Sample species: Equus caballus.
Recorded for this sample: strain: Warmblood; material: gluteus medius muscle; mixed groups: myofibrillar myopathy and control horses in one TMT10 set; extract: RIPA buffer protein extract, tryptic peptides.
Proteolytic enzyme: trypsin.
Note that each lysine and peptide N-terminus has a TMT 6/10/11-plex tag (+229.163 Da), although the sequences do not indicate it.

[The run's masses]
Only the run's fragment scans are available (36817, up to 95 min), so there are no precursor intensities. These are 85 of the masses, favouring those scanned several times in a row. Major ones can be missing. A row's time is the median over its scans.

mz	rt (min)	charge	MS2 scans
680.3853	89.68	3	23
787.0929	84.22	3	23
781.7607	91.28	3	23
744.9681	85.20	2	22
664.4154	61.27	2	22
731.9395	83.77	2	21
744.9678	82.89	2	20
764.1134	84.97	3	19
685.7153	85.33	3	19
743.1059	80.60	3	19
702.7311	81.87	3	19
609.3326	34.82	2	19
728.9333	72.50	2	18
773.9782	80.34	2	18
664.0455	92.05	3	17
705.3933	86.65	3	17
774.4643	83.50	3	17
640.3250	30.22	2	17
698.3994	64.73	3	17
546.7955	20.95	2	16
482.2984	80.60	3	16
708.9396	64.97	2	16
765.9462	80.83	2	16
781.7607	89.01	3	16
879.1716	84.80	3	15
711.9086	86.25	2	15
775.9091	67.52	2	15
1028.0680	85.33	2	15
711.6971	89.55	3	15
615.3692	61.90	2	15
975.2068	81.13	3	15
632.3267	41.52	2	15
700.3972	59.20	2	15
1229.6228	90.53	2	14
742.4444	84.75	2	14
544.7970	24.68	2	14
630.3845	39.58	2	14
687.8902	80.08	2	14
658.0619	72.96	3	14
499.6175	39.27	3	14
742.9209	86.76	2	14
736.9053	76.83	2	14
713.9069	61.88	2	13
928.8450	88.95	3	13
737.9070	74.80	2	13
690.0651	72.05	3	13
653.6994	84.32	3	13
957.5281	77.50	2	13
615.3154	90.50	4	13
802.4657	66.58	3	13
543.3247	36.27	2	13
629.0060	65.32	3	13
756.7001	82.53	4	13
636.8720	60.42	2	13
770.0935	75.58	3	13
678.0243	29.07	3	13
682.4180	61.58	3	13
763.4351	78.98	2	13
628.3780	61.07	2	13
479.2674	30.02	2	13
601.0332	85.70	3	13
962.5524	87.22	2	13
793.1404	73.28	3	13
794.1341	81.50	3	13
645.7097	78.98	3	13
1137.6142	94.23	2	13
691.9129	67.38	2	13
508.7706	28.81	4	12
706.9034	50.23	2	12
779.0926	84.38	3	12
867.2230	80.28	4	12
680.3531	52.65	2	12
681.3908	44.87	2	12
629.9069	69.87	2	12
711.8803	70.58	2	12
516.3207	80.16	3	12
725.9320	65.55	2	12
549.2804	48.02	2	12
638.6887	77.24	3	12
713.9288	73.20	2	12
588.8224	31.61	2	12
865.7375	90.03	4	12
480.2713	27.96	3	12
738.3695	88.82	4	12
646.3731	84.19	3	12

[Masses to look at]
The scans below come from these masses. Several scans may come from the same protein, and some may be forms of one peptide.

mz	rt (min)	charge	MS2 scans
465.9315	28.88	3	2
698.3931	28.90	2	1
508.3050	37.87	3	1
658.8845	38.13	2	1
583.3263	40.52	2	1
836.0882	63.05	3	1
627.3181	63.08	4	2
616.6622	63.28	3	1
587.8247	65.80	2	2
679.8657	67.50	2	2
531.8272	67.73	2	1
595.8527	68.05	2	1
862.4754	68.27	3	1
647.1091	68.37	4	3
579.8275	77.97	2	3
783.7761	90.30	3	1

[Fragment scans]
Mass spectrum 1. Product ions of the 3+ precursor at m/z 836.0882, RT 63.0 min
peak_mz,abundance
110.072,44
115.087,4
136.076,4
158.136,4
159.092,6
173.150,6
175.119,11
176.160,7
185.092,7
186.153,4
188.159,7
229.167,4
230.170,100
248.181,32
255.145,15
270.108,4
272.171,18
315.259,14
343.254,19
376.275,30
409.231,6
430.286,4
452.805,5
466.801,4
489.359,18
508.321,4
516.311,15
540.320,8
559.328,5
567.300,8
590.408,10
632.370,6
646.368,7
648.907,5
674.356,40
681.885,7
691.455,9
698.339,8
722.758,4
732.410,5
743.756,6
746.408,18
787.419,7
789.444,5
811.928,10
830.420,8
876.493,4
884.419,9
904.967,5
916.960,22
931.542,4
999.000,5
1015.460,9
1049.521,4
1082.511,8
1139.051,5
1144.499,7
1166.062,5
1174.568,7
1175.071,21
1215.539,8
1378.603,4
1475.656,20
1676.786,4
Peak labels: imm. H (110.072) | imm. Y (136.076) | imm. W (159.092) | y1 (175.119) | whole tag (230.170) | y2-NH3 (255.145) | y2 (272.171) | a1 (315.259) | b1 (343.254) | y3 (409.231) | b2 (430.286) | b5 2+ (516.311) | b3 (559.328) | y5 (567.300) | b7 2+ (646.368) | b4 (674.356) | b8 2+ (681.885) | y6 (698.339) | b9 2+ (746.408) | b10 2+ (811.928) | prec-NH3 3+ (830.420) | y7 (884.419) | b11 2+ (904.967) | y13 2+ (916.960) | b13 2+ (999.000) | y8 (1015.460) | b14 2+ (1049.521) | y16 2+ (1082.511) | y9 (1144.499) | y10 (1215.539) | y11 (1378.603) | y12 (1475.656)
Top hit: ISEDKPYAEMWMGTHPR (very strong)

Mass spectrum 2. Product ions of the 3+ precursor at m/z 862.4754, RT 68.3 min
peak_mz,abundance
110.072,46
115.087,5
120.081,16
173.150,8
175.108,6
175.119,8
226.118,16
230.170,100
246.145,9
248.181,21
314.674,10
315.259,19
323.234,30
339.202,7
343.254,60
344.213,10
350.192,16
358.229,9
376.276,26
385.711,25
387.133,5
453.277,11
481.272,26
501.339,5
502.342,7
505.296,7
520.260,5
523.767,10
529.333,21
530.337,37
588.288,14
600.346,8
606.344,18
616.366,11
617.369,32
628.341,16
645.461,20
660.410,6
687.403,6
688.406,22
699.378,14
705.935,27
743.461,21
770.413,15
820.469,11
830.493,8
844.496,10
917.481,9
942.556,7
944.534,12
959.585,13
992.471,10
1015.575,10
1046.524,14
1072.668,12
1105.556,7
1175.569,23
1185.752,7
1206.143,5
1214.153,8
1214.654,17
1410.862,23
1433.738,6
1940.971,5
Peak labels: imm. H (110.072) | imm. F (120.081) | int. PQ (226.118) | whole tag (230.170) | b4 2+ (314.674) | y3 2+ (323.234) | int. PQL (339.202) | b2 (344.213) | b5 2+ (350.192) | y1 (376.276) | b6 2+ (385.711) | a3 (453.277) | b3 (481.272) | b8 2+ (523.767) | b9 2+ (588.288) | a4 (600.346) | b4 (628.341) | y3 (645.461) | b5 (699.378) | y10 2+ (705.935) | y4-NH3 (743.461) | b6 (770.413) | b7 (917.481) | y6-NH3 (942.556) | y6 (959.585) | b8 (1046.524) | y7 (1072.668) | b9 (1175.569) | y8 (1185.752) | y10 (1410.862) | b16 (1940.971)
Top hit: GGHFAAFEEPQLLAQDIRK (very strong)

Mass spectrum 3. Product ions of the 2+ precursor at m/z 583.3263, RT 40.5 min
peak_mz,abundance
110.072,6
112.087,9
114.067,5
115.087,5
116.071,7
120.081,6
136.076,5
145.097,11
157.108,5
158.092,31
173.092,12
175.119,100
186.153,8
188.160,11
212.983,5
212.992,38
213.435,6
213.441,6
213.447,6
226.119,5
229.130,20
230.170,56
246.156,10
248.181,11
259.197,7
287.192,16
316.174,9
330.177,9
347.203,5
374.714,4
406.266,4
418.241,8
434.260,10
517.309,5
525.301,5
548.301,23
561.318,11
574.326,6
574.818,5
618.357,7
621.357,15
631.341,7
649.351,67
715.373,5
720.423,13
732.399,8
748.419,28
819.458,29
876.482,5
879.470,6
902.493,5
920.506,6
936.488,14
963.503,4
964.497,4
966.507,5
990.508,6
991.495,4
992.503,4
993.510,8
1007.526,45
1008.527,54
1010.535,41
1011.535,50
Peak labels: imm. R-NH3 (112.087) | imm. F (120.081) | int. AT-CO (145.097) | y1-H2O (157.108) | y1-NH3 (158.092) | int. AT (173.092) | y1 (175.119) | y2-NH3 (229.130) | whole tag (230.170) | y2 (246.156) | a1 (259.197) | b1 (287.192) | y3-NH3 (330.177) | y3 (347.203) | a2 (406.266) | y4 (418.241) | b2 (434.260) | y5 (517.309) | b3 (548.301) | prec-H2O 2+ (574.326) | prec-NH3 2+ (574.818) | y6 (618.357) | a4 (621.357) | b4-H2O (631.341) | b4 (649.351) | y7-NH3 (715.373) | a5 (720.423) | y7 (732.399) | b5 (748.419) | b6 (819.458) | y8 (879.470) | b7-H2O (902.493) | b7 (920.506)
Top hit: GFNTVATAR (very strong)

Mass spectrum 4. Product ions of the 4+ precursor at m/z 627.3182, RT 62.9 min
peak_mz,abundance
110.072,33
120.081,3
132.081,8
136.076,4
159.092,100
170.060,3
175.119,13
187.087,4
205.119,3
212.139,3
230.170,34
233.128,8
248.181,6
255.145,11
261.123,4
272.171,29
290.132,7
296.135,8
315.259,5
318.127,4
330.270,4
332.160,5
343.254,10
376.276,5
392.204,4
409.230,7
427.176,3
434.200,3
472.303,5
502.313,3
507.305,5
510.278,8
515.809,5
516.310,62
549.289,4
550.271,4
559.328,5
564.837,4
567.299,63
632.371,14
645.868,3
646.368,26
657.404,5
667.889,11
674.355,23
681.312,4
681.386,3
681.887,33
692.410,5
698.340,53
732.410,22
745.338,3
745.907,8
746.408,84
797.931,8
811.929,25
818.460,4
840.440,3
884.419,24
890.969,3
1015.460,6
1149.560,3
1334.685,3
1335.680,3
Same neutral mass as scan 1, in a different charge state and at about the same time. The peaks in common include scan 1's b10 2+, y1, y2, y3, y5, y6, y7 and y8.
Peak labels: imm. H (110.072) | imm. Y (136.076) | imm. W (159.092) | y1 (175.119) | y3 2+ (205.119) | whole tag (230.170) | int. PY-CO (233.128) | y2-NH3 (255.145) | int. PY (261.123) | y2 (272.171) | int. MW-CO (290.132) | int. GTH (296.135) | a1 (315.259) | int. MW (318.127) | int. PYA (332.160) | b1 (343.254) | y3-NH3 (392.204) | y3 (409.230) | int. MGTH (427.176) | y7-NH3 2+ (434.200) | b5-H2O 2+ (507.305) | y4 (510.278) | b5 2+ (516.310) | y5-H2O (549.289) | y5-NH3 (550.271) | b3 (559.328) | b6 2+ (564.837) | y5 (567.299) | b7 2+ (646.368) | b4 (674.355) | y6-NH3 (681.312) | b8 2+ (681.887) | y6 (698.340) | b9 2+ (746.408) | b10 2+ (811.929) | y7 (884.419) | y8 (1015.460)
Top hit: ISEDKPYAEMWMGTHPR (very strong)

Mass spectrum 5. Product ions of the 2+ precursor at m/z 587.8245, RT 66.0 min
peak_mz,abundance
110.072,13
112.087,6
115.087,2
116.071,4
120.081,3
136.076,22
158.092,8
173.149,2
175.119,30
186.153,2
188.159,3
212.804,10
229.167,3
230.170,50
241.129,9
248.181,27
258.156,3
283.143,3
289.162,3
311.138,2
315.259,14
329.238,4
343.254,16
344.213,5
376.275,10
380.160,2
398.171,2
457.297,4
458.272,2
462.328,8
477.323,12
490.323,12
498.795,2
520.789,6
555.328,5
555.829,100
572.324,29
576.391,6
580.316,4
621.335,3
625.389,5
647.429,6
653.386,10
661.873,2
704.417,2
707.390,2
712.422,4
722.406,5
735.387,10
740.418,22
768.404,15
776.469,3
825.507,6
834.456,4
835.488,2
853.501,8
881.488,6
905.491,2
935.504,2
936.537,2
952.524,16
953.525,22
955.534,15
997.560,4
Peak labels: imm. R-NH3 (112.087) | imm. F (120.081) | imm. Y (136.076) | y1-NH3 (158.092) | y1 (175.119) | whole tag (230.170) | y2-CH4SO (258.156) | a1 (315.259) | b1 (343.254) | int. FYS-H2O (380.160) | int. FYS (398.171) | y4-CH4SO (458.272) | a2 (462.328) | b2 (490.323) | prec-CH4SO 2+ (555.829) | y5-CH4SO (621.335) | a3 (625.389) | b3 (653.386) | a4 (712.422) | b4-H2O (722.406) | b4 (740.418) | y6-CH4SO (768.404) | a5 (825.507) | b5-H2O (835.488) | b5 (853.501) | b6-CH4SO (936.537)
Top hit: IFYSLM(ox)R (very strong)

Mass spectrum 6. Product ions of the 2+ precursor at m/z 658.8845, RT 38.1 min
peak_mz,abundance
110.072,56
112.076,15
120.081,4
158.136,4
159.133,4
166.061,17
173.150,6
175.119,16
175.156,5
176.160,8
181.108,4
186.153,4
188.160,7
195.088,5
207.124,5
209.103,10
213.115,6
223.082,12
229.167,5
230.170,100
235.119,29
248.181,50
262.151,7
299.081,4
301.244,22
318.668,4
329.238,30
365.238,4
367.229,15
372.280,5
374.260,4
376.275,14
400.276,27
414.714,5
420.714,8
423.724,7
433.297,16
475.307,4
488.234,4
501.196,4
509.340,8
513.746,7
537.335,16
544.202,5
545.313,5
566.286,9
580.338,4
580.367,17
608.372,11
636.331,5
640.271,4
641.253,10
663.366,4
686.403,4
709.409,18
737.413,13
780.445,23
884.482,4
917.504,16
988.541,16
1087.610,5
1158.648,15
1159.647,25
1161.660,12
Peak labels: imm. H (110.072) | imm. F (120.081) | whole tag (230.170) | a1 (301.244) | b1 (329.238) | a2 (372.280) | y1 (376.275) | b2 (400.276) | y2 (433.297) | a3 (509.340) | b3 (537.335) | y3 (580.367) | b4 (608.372) | y4 (709.409) | b5 (737.413) | y5 (780.445) | b6 (884.482) | y6 (917.504) | y7 (988.541)
Top hit: VAHAEFGK (very strong)

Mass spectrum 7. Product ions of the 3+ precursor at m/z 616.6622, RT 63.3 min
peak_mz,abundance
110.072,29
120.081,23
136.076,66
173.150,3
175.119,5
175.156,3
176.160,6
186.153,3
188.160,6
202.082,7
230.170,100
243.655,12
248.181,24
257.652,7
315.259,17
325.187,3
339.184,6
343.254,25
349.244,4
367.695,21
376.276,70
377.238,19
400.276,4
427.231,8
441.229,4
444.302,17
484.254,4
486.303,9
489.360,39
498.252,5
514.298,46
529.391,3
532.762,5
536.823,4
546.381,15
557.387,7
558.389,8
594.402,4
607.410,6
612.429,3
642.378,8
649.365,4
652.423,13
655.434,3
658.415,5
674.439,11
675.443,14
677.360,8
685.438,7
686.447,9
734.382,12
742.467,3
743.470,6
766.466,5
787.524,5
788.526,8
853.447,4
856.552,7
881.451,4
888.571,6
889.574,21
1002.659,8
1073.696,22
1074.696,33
Peak labels: imm. H (110.072) | imm. F (120.081) | imm. Y (136.076) | int. NS (202.082) | whole tag (230.170) | b2 2+ (257.652) | b3 2+ (339.184) | a1 (349.244) | b4 2+ (367.695) | y1 (376.276) | b1 (377.238) | b5 2+ (441.229) | a2 (486.303) | y2 (489.360) | b6 2+ (498.252) | b2 (514.298) | b7-H2O 2+ (532.762) | a3 (649.365) | y3 (652.423) | b3 (677.360) | b4 (734.382) | y4 (766.466) | a5 (853.447) | b5 (881.451)
Top hit: FHYGFNSNYLK (very strong)
Probable second peptide in the scan: LTIQGLK (2+, m/z 615.91): b2 (444.302) | y3 (546.381) | b3 (557.387) | y4 (674.439) | b4 (685.438) | b5 (742.467) | y5 (787.524) | y6 (888.571)

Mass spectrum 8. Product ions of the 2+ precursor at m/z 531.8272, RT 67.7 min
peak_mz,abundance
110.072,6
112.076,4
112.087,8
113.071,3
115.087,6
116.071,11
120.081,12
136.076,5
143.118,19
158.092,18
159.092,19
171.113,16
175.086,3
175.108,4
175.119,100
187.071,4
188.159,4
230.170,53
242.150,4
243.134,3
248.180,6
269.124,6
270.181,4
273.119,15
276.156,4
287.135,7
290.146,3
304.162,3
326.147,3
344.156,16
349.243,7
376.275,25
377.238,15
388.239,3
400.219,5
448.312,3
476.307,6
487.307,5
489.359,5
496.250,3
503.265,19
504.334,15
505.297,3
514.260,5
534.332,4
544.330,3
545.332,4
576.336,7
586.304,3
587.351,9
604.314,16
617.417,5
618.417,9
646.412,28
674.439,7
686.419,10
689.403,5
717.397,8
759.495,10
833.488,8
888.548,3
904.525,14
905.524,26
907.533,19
Peak labels: imm. R-NH3 (112.087) | imm. F (120.081) | y1-NH3 (158.092) | y1 (175.119) | whole tag (230.170) | int. VGL (270.181) | y2-NH3 (287.135) | y2 (304.162) | a1 (349.243) | b1 (377.238) | y3-NH3 (400.219) | a2 (448.312) | b2 (476.307) | y5 (587.351) | a4 (618.417) | b4 (646.412) | y6 (686.419) | b5 (759.495)
Top hit: FVGLLER (very strong)

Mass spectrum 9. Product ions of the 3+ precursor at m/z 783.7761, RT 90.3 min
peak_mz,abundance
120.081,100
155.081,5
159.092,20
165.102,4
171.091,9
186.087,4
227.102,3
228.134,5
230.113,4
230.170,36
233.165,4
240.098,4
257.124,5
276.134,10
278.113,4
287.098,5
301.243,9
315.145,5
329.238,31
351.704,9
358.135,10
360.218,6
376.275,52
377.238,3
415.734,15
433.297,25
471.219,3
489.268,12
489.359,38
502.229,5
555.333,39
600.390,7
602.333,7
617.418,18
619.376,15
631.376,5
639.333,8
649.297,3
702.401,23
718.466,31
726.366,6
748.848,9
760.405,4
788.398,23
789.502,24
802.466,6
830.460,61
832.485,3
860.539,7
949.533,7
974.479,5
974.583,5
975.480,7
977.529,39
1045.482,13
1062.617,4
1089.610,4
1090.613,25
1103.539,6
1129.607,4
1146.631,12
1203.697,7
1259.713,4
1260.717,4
Peak labels: imm. F (120.081) | int. NA (186.087) | int. PE (227.102) | int. TQ (230.113) | whole tag (230.170) | int. NAA (257.124) | int. FQ (276.134) | int. GDN (287.098) | a1 (301.243) | b1 (329.238) | int. GDNA (358.135) | y1 (376.275) | y2 (489.359) | int. PEFQ (502.229) | b3 (555.333) | y3-NH3 (600.390) | y3 (617.418) | int. PEFQF (649.297) | b4 (702.401) | y4 (718.466) | y5 (789.502) | a5 (802.466) | b5 (830.460) | y6 (860.539) | a6 (949.533) | y7 (974.583) | b6 (977.529) | a7 (1062.617) | y8 (1089.610) | b7 (1090.613) | y9-NH3 (1129.607) | y9 (1146.631) | b8 (1203.697) | y10 (1259.713) | b9 (1260.717)
Top hit: VPEFQFLIGDNAATQLK (very strong)

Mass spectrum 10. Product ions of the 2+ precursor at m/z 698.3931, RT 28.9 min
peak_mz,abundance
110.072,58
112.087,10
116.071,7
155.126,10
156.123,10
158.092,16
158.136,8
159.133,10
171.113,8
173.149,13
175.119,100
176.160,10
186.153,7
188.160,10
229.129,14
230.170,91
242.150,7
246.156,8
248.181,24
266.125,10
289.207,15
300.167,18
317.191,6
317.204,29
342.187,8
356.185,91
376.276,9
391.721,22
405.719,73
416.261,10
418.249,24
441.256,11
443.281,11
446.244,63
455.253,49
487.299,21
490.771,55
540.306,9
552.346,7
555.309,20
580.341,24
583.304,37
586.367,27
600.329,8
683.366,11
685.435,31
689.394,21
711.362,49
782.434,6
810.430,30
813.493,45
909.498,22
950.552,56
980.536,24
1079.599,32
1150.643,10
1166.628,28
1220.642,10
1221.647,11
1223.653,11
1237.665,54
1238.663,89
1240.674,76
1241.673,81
Peak labels: imm. H (110.072) | imm. R-NH3 (112.087) | y1-NH3 (158.092) | int. VA (171.113) | y1 (175.119) | y2-NH3 (229.129) | whole tag (230.170) | int. AVA (242.150) | y2 (246.156) | int. HQ (266.125) | a1 (289.207) | y3-NH3 (300.167) | y3 (317.191) | b1 (317.204) | b5 2+ (405.719) | y4 (416.261) | a2 (418.249) | b2 (446.244) | b6 2+ (455.253) | y5 (487.299) | b7 2+ (490.771) | b8 2+ (540.306) | a3 (555.309) | b3 (583.304) | y6 (586.367) | a4 (683.366) | y7 (685.435) | prec-H2O 2+ (689.394) | b4 (711.362) | a5 (782.434) | b5 (810.430) | y8 (813.493) | b6 (909.498) | y9 (950.552) | b7 (980.536) | b8 (1079.599) | b9 (1150.643)
Top hit: SEHQVVAVAAR (very strong)

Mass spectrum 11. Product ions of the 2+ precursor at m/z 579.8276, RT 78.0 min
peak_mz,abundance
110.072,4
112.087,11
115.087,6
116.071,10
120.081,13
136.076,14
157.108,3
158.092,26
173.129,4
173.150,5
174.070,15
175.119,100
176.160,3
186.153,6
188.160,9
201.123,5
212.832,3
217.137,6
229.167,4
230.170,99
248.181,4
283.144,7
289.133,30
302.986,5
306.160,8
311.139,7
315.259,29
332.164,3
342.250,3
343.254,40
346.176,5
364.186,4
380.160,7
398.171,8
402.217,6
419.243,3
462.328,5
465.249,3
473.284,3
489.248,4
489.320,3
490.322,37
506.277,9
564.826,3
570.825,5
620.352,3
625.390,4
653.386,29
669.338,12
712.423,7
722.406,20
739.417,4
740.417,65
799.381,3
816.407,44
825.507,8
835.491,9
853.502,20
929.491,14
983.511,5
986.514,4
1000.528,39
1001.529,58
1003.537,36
Against scan 5, this peptide measures about 15.99 Da lighter. Shared peaks include scan 5's b1, b2, b3, b4, b5 and y1.
Peak labels: imm. R-NH3 (112.087) | imm. F (120.081) | imm. Y (136.076) | y1-H2O (157.108) | y1-NH3 (158.092) | int. SL-CO (173.129) | y1 (175.119) | int. SL (201.123) | whole tag (230.170) | int. FY-CO (283.144) | y2-NH3 (289.133) | y2 (306.160) | int. FY (311.139) | a1 (315.259) | int. SLM (332.164) | b1 (343.254) | int. YSL-H2O (346.176) | int. YSL (364.186) | int. FYS-H2O (380.160) | int. FYS (398.171) | y3-NH3 (402.217) | y3 (419.243) | a2 (462.328) | y4-NH3 (489.248) | b2 (490.322) | y4 (506.277) | prec-H2O 2+ (570.825) | a3 (625.390) | b3 (653.386) | y5 (669.338) | a4 (712.423) | b4-H2O (722.406) | b4 (740.417) | y6-NH3 (799.381) | y6 (816.407) | a5 (825.507) | b5-H2O (835.491) | b5 (853.502)
Top hit: IFYSLMR (very strong)

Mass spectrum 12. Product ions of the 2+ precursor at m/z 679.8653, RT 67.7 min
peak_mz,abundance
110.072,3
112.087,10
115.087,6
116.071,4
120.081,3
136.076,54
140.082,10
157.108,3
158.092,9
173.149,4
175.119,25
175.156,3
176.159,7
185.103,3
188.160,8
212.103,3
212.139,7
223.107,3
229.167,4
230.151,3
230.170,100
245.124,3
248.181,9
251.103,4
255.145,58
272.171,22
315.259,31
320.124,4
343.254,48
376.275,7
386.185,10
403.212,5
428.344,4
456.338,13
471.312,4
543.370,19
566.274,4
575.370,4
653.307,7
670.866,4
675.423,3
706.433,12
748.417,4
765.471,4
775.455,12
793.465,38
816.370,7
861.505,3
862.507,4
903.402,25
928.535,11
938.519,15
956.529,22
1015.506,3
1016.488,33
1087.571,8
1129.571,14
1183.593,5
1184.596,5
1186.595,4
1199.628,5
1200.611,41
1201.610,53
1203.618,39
Peak labels: imm. R-NH3 (112.087) | imm. Y (136.076) | y1-H2O (157.108) | y1-NH3 (158.092) | y1 (175.119) | int. SY-CO (223.107) | whole tag (230.170) | int. SY (251.103) | y2-NH3 (255.145) | y2 (272.171) | a1 (315.259) | b1 (343.254) | y3-NH3 (386.185) | y3 (403.212) | a2 (428.344) | b2 (456.338) | b3 (543.370) | y4 (566.274) | y5 (653.307) | prec-H2O 2+ (670.866) | b4 (706.433) | a5 (765.471) | b5-H2O (775.455) | b5 (793.465) | y6 (816.370) | y7 (903.402) | a6 (928.535) | b6-H2O (938.519) | b6 (956.529) | y8 (1016.488) | b7 (1087.571)
Top hit: LISYSYMPR (very strong)

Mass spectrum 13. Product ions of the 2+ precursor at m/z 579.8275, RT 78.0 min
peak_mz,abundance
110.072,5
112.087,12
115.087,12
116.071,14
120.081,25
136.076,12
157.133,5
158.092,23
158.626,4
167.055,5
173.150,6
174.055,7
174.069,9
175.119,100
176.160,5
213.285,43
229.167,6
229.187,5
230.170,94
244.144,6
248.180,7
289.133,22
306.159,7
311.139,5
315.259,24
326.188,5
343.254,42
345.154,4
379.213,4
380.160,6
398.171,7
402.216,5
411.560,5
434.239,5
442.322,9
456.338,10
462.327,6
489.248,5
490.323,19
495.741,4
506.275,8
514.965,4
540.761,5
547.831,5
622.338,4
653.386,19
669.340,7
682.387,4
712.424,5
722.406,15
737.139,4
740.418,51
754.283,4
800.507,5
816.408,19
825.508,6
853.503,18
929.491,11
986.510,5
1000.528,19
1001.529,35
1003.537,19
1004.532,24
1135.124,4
Same precursor as scan 11 and at about the same time. The peaks in common include that scan's b3, b4, b5, y1, y2, y4, y5 and y6.
Peak labels: imm. R-NH3 (112.087) | imm. F (120.081) | imm. Y (136.076) | y1-NH3 (158.092) | y1 (175.119) | whole tag (230.170) | y2-NH3 (289.133) | y2 (306.159) | int. FY (311.139) | a1 (315.259) | b1 (343.254) | int. FYS-H2O (380.160) | int. FYS (398.171) | y3-NH3 (402.216) | a2 (462.327) | y4-NH3 (489.248) | b2 (490.323) | y4 (506.275) | b3 (653.386) | y5 (669.340) | a4 (712.424) | b4-H2O (722.406) | b4 (740.418) | y6 (816.408) | a5 (825.508) | b5 (853.503)
Top hit: IFYSLMR (very strong)

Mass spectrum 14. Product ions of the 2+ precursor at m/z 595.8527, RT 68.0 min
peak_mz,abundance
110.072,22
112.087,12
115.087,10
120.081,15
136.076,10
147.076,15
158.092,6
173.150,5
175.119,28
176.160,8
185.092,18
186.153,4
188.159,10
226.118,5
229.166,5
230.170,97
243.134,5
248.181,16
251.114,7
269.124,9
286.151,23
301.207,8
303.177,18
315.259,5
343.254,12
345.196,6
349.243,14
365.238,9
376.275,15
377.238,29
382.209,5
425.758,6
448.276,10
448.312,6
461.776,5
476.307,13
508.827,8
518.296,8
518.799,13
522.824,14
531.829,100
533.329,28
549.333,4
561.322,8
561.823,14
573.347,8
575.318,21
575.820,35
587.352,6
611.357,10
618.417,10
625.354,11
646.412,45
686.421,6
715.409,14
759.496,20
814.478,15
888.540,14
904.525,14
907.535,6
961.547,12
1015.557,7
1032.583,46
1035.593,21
Relative to scan 8, the neutral mass is about 128.05 Da heavier. Recurring here: that scan's b1, b2, b4 and b5. Moved by the same mass: scan 8's y1 to 303.177 (y2 here), y5 to 715.409 (y6 here), y6 to 814.478 (y7 here).
Peak labels: imm. R-NH3 (112.087) | imm. F (120.081) | y1 (147.076) | whole tag (230.170) | y2-NH3 (286.151) | y2 (303.177) | a1 (349.243) | b1 (377.238) | a2 (448.312) | b2 (476.307) | b7 2+ (522.824) | b3 (533.329) | a4 (618.417) | b4 (646.412) | y6 (715.409) | b5 (759.496) | y7 (814.478) | b6 (888.540)
Top hit: FVGLLERQ (very strong)

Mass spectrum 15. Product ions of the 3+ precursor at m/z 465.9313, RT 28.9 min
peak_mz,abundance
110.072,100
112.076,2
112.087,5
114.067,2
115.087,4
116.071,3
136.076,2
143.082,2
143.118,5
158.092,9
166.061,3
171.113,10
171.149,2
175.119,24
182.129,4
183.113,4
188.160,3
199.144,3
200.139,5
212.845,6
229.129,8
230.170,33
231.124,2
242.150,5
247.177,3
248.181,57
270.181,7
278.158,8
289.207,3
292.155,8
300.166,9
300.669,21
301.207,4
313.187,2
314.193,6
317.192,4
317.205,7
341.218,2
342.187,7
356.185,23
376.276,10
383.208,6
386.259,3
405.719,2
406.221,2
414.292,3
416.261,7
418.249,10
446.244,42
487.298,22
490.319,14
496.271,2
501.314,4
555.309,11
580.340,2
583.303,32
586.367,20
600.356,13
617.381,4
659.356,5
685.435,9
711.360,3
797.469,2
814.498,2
The same neutral mass as scan 10, at another charge and at about the same time. The peaks in common include scan 10's b4, b5 2+, y1, y3, y4, y5, y6 and y7.
Peak labels: imm. H (110.072) | imm. R-NH3 (112.087) | int. AA-CO (115.087) | int. AA (143.082) | int. VA-CO (143.118) | y1-NH3 (158.092) | int. VA (171.113) | int. VV-CO (171.149) | y1 (175.119) | int. VV (199.144) | y2-NH3 (229.129) | whole tag (230.170) | int. AVA (242.150) | int. VVA (270.181) | a1 (289.207) | b3 2+ (292.155) | y3-NH3 (300.166) | int. AVAA (313.187) | y3 (317.192) | b1 (317.205) | int. VAVA (341.218) | b4 2+ (356.185) | b5 2+ (405.719) | b5 2+ M+1 (406.221) | y4 (416.261) | a2 (418.249) | b2 (446.244) | y5 (487.298) | a3 (555.309) | b3 (583.303) | y6 (586.367) | y7 (685.435) | b4 (711.360)
Top hit: SEHQVVAVAAR (very strong)

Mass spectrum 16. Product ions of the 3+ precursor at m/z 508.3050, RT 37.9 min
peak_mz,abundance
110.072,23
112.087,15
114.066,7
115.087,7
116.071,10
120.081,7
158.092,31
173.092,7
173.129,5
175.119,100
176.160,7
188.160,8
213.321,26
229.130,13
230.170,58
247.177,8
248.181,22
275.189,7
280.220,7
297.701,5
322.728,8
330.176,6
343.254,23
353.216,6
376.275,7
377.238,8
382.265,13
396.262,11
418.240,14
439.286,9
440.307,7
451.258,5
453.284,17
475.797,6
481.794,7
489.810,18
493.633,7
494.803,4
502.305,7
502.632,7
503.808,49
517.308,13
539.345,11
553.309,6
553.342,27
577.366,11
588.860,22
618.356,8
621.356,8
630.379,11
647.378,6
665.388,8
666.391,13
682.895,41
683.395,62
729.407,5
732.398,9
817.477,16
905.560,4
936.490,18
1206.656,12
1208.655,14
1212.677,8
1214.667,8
Against scan 3, this peptide measures about 357.26 Da heavier. Recurring here: that scan's y1, y4, y5, y6 and y7. Shifted by that mass: that scan's b3 to 905.560 (b4 here).
Peak labels: imm. R-NH3 (112.087) | imm. F (120.081) | y1-NH3 (158.092) | int. AT (173.092) | y1 (175.119) | y2-NH3 (229.130) | whole tag (230.170) | b2 2+ (322.728) | y3-NH3 (330.176) | b3 2+ (396.262) | y4 (418.240) | b4 2+ (453.284) | b5-H2O 2+ (494.803) | prec-H2O 3+ (502.305) | prec-NH3 3+ (502.632) | b5 2+ (503.808) | y5 (517.308) | b6 2+ (553.342) | b7 2+ (588.860) | y6 (618.356) | b8-H2O 2+ (630.379) | b9-NH3 2+ (666.391) | y7 (732.398) | b4 (905.560) | y9 (936.490)
Top hit: KGFNTVATAR (very strong)

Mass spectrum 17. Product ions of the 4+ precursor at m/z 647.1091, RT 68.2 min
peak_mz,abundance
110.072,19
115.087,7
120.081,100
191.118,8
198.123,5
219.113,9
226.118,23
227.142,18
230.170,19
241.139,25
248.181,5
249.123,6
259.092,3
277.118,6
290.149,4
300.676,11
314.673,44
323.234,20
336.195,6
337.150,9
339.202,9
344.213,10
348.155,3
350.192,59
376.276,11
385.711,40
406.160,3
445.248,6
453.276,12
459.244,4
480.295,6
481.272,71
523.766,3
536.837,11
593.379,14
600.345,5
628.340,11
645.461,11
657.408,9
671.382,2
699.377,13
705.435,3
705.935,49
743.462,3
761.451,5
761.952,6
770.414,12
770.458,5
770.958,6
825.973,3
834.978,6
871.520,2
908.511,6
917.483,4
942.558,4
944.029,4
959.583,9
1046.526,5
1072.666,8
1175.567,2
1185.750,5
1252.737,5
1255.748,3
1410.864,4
Same neutral mass as scan 2, at another charge and at about the same time. Recurring here: scan 2's y1, y3, y3 2+, y6, y7, y8, y10 and y10 2+.
Peak labels: imm. H (110.072) | imm. F (120.081) | int. FA-CO (191.118) | int. PQ-CO (198.123) | int. FA (219.113) | int. PQ (226.118) | whole tag (230.170) | b3 2+ (241.139) | int. FE-CO (249.123) | int. EE (259.092) | int. FE (277.118) | int. FAA (290.149) | b4 2+ (314.673) | y3 2+ (323.234) | int. PQL (339.202) | b2 (344.213) | int. AFE (348.155) | b5 2+ (350.192) | y1 (376.276) | b6 2+ (385.711) | int. FEE (406.160) | a3 (453.276) | b7 2+ (459.244) | y6 2+ (480.295) | b3 (481.272) | b8 2+ (523.766) | y7 2+ (536.837) | y8 2+ (593.379) | a4 (600.345) | b4 (628.340) | y3 (645.461) | y9 2+ (657.408) | a5 (671.382) | b5 (699.377) | y10 2+ (705.935) | y4-NH3 (743.462) | y11-H2O 2+ (761.451) | y11-H2O 2+ M+1 (761.952) | b6 (770.414) | y11 2+ (770.458) | y11 2+ M+1 (770.958) | y12-H2O 2+ (825.973) | y12 2+ (834.978) | y5-NH3 (871.520) | y13 2+ (908.511) | b7 (917.483) | y6-NH3 (942.558) | y14 2+ (944.029) | y6 (959.583) | b8 (1046.526) | y7 (1072.666) | b9 (1175.567) | y8 (1185.750) | y10 (1410.864)
Top hit: GGHFAAFEEPQLLAQDIRK (very strong)

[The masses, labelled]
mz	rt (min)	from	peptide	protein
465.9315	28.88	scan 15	SEHQVVAVAAR	DHDH
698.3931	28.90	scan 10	SEHQVVAVAAR	DHDH
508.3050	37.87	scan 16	KGFNTVATAR	EPHX1
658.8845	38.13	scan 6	VAHAEFGK	DHDH
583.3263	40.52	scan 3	GFNTVATAR	EPHX1
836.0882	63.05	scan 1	ISEDKPYAEMWMGTHPR	MPI
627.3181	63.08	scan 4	ISEDKPYAEMWMGTHPR	MPI
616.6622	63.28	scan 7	FHYGFNSNYLK	EPHX1
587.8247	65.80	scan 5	IFYSLM(ox)R	EPHX1
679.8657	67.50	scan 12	LISYSYMPR	EPHX1
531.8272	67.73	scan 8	FVGLLER	EPHX1
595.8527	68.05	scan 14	FVGLLERQ	EPHX1
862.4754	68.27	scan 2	GGHFAAFEEPQLLAQDIRK	EPHX1
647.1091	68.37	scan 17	GGHFAAFEEPQLLAQDIRK	EPHX1
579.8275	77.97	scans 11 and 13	IFYSLMR	EPHX1
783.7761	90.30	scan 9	VPEFQFLIGDNAATQLK	MPI

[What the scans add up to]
- Scans 1, 4 and 9: 2 peptides of Mannose-6-phosphate isomerase (MPI, A0A9L0S621). These scans cover residues 84-100 and 208-224 of its 467 residues.
- Scans 2, 3, 5, 7, 8, 11, 12, 13, 14, 16 and 17: 8 peptides of Epoxide hydrolase 1 (EPHX1, A0A9L0TSG4). These scans cover residues 184-194, 300-309, 392-398 and 523-558 of its 558 residues.
- Scans 6, 10 and 15: 2 peptides of Trans-1,2-dihydrobenzene-1,2-diol dehydrogenase (DHDH, A0A5F5PQ51). These scans cover residues 27-37 and 149-156 of its 242 residues.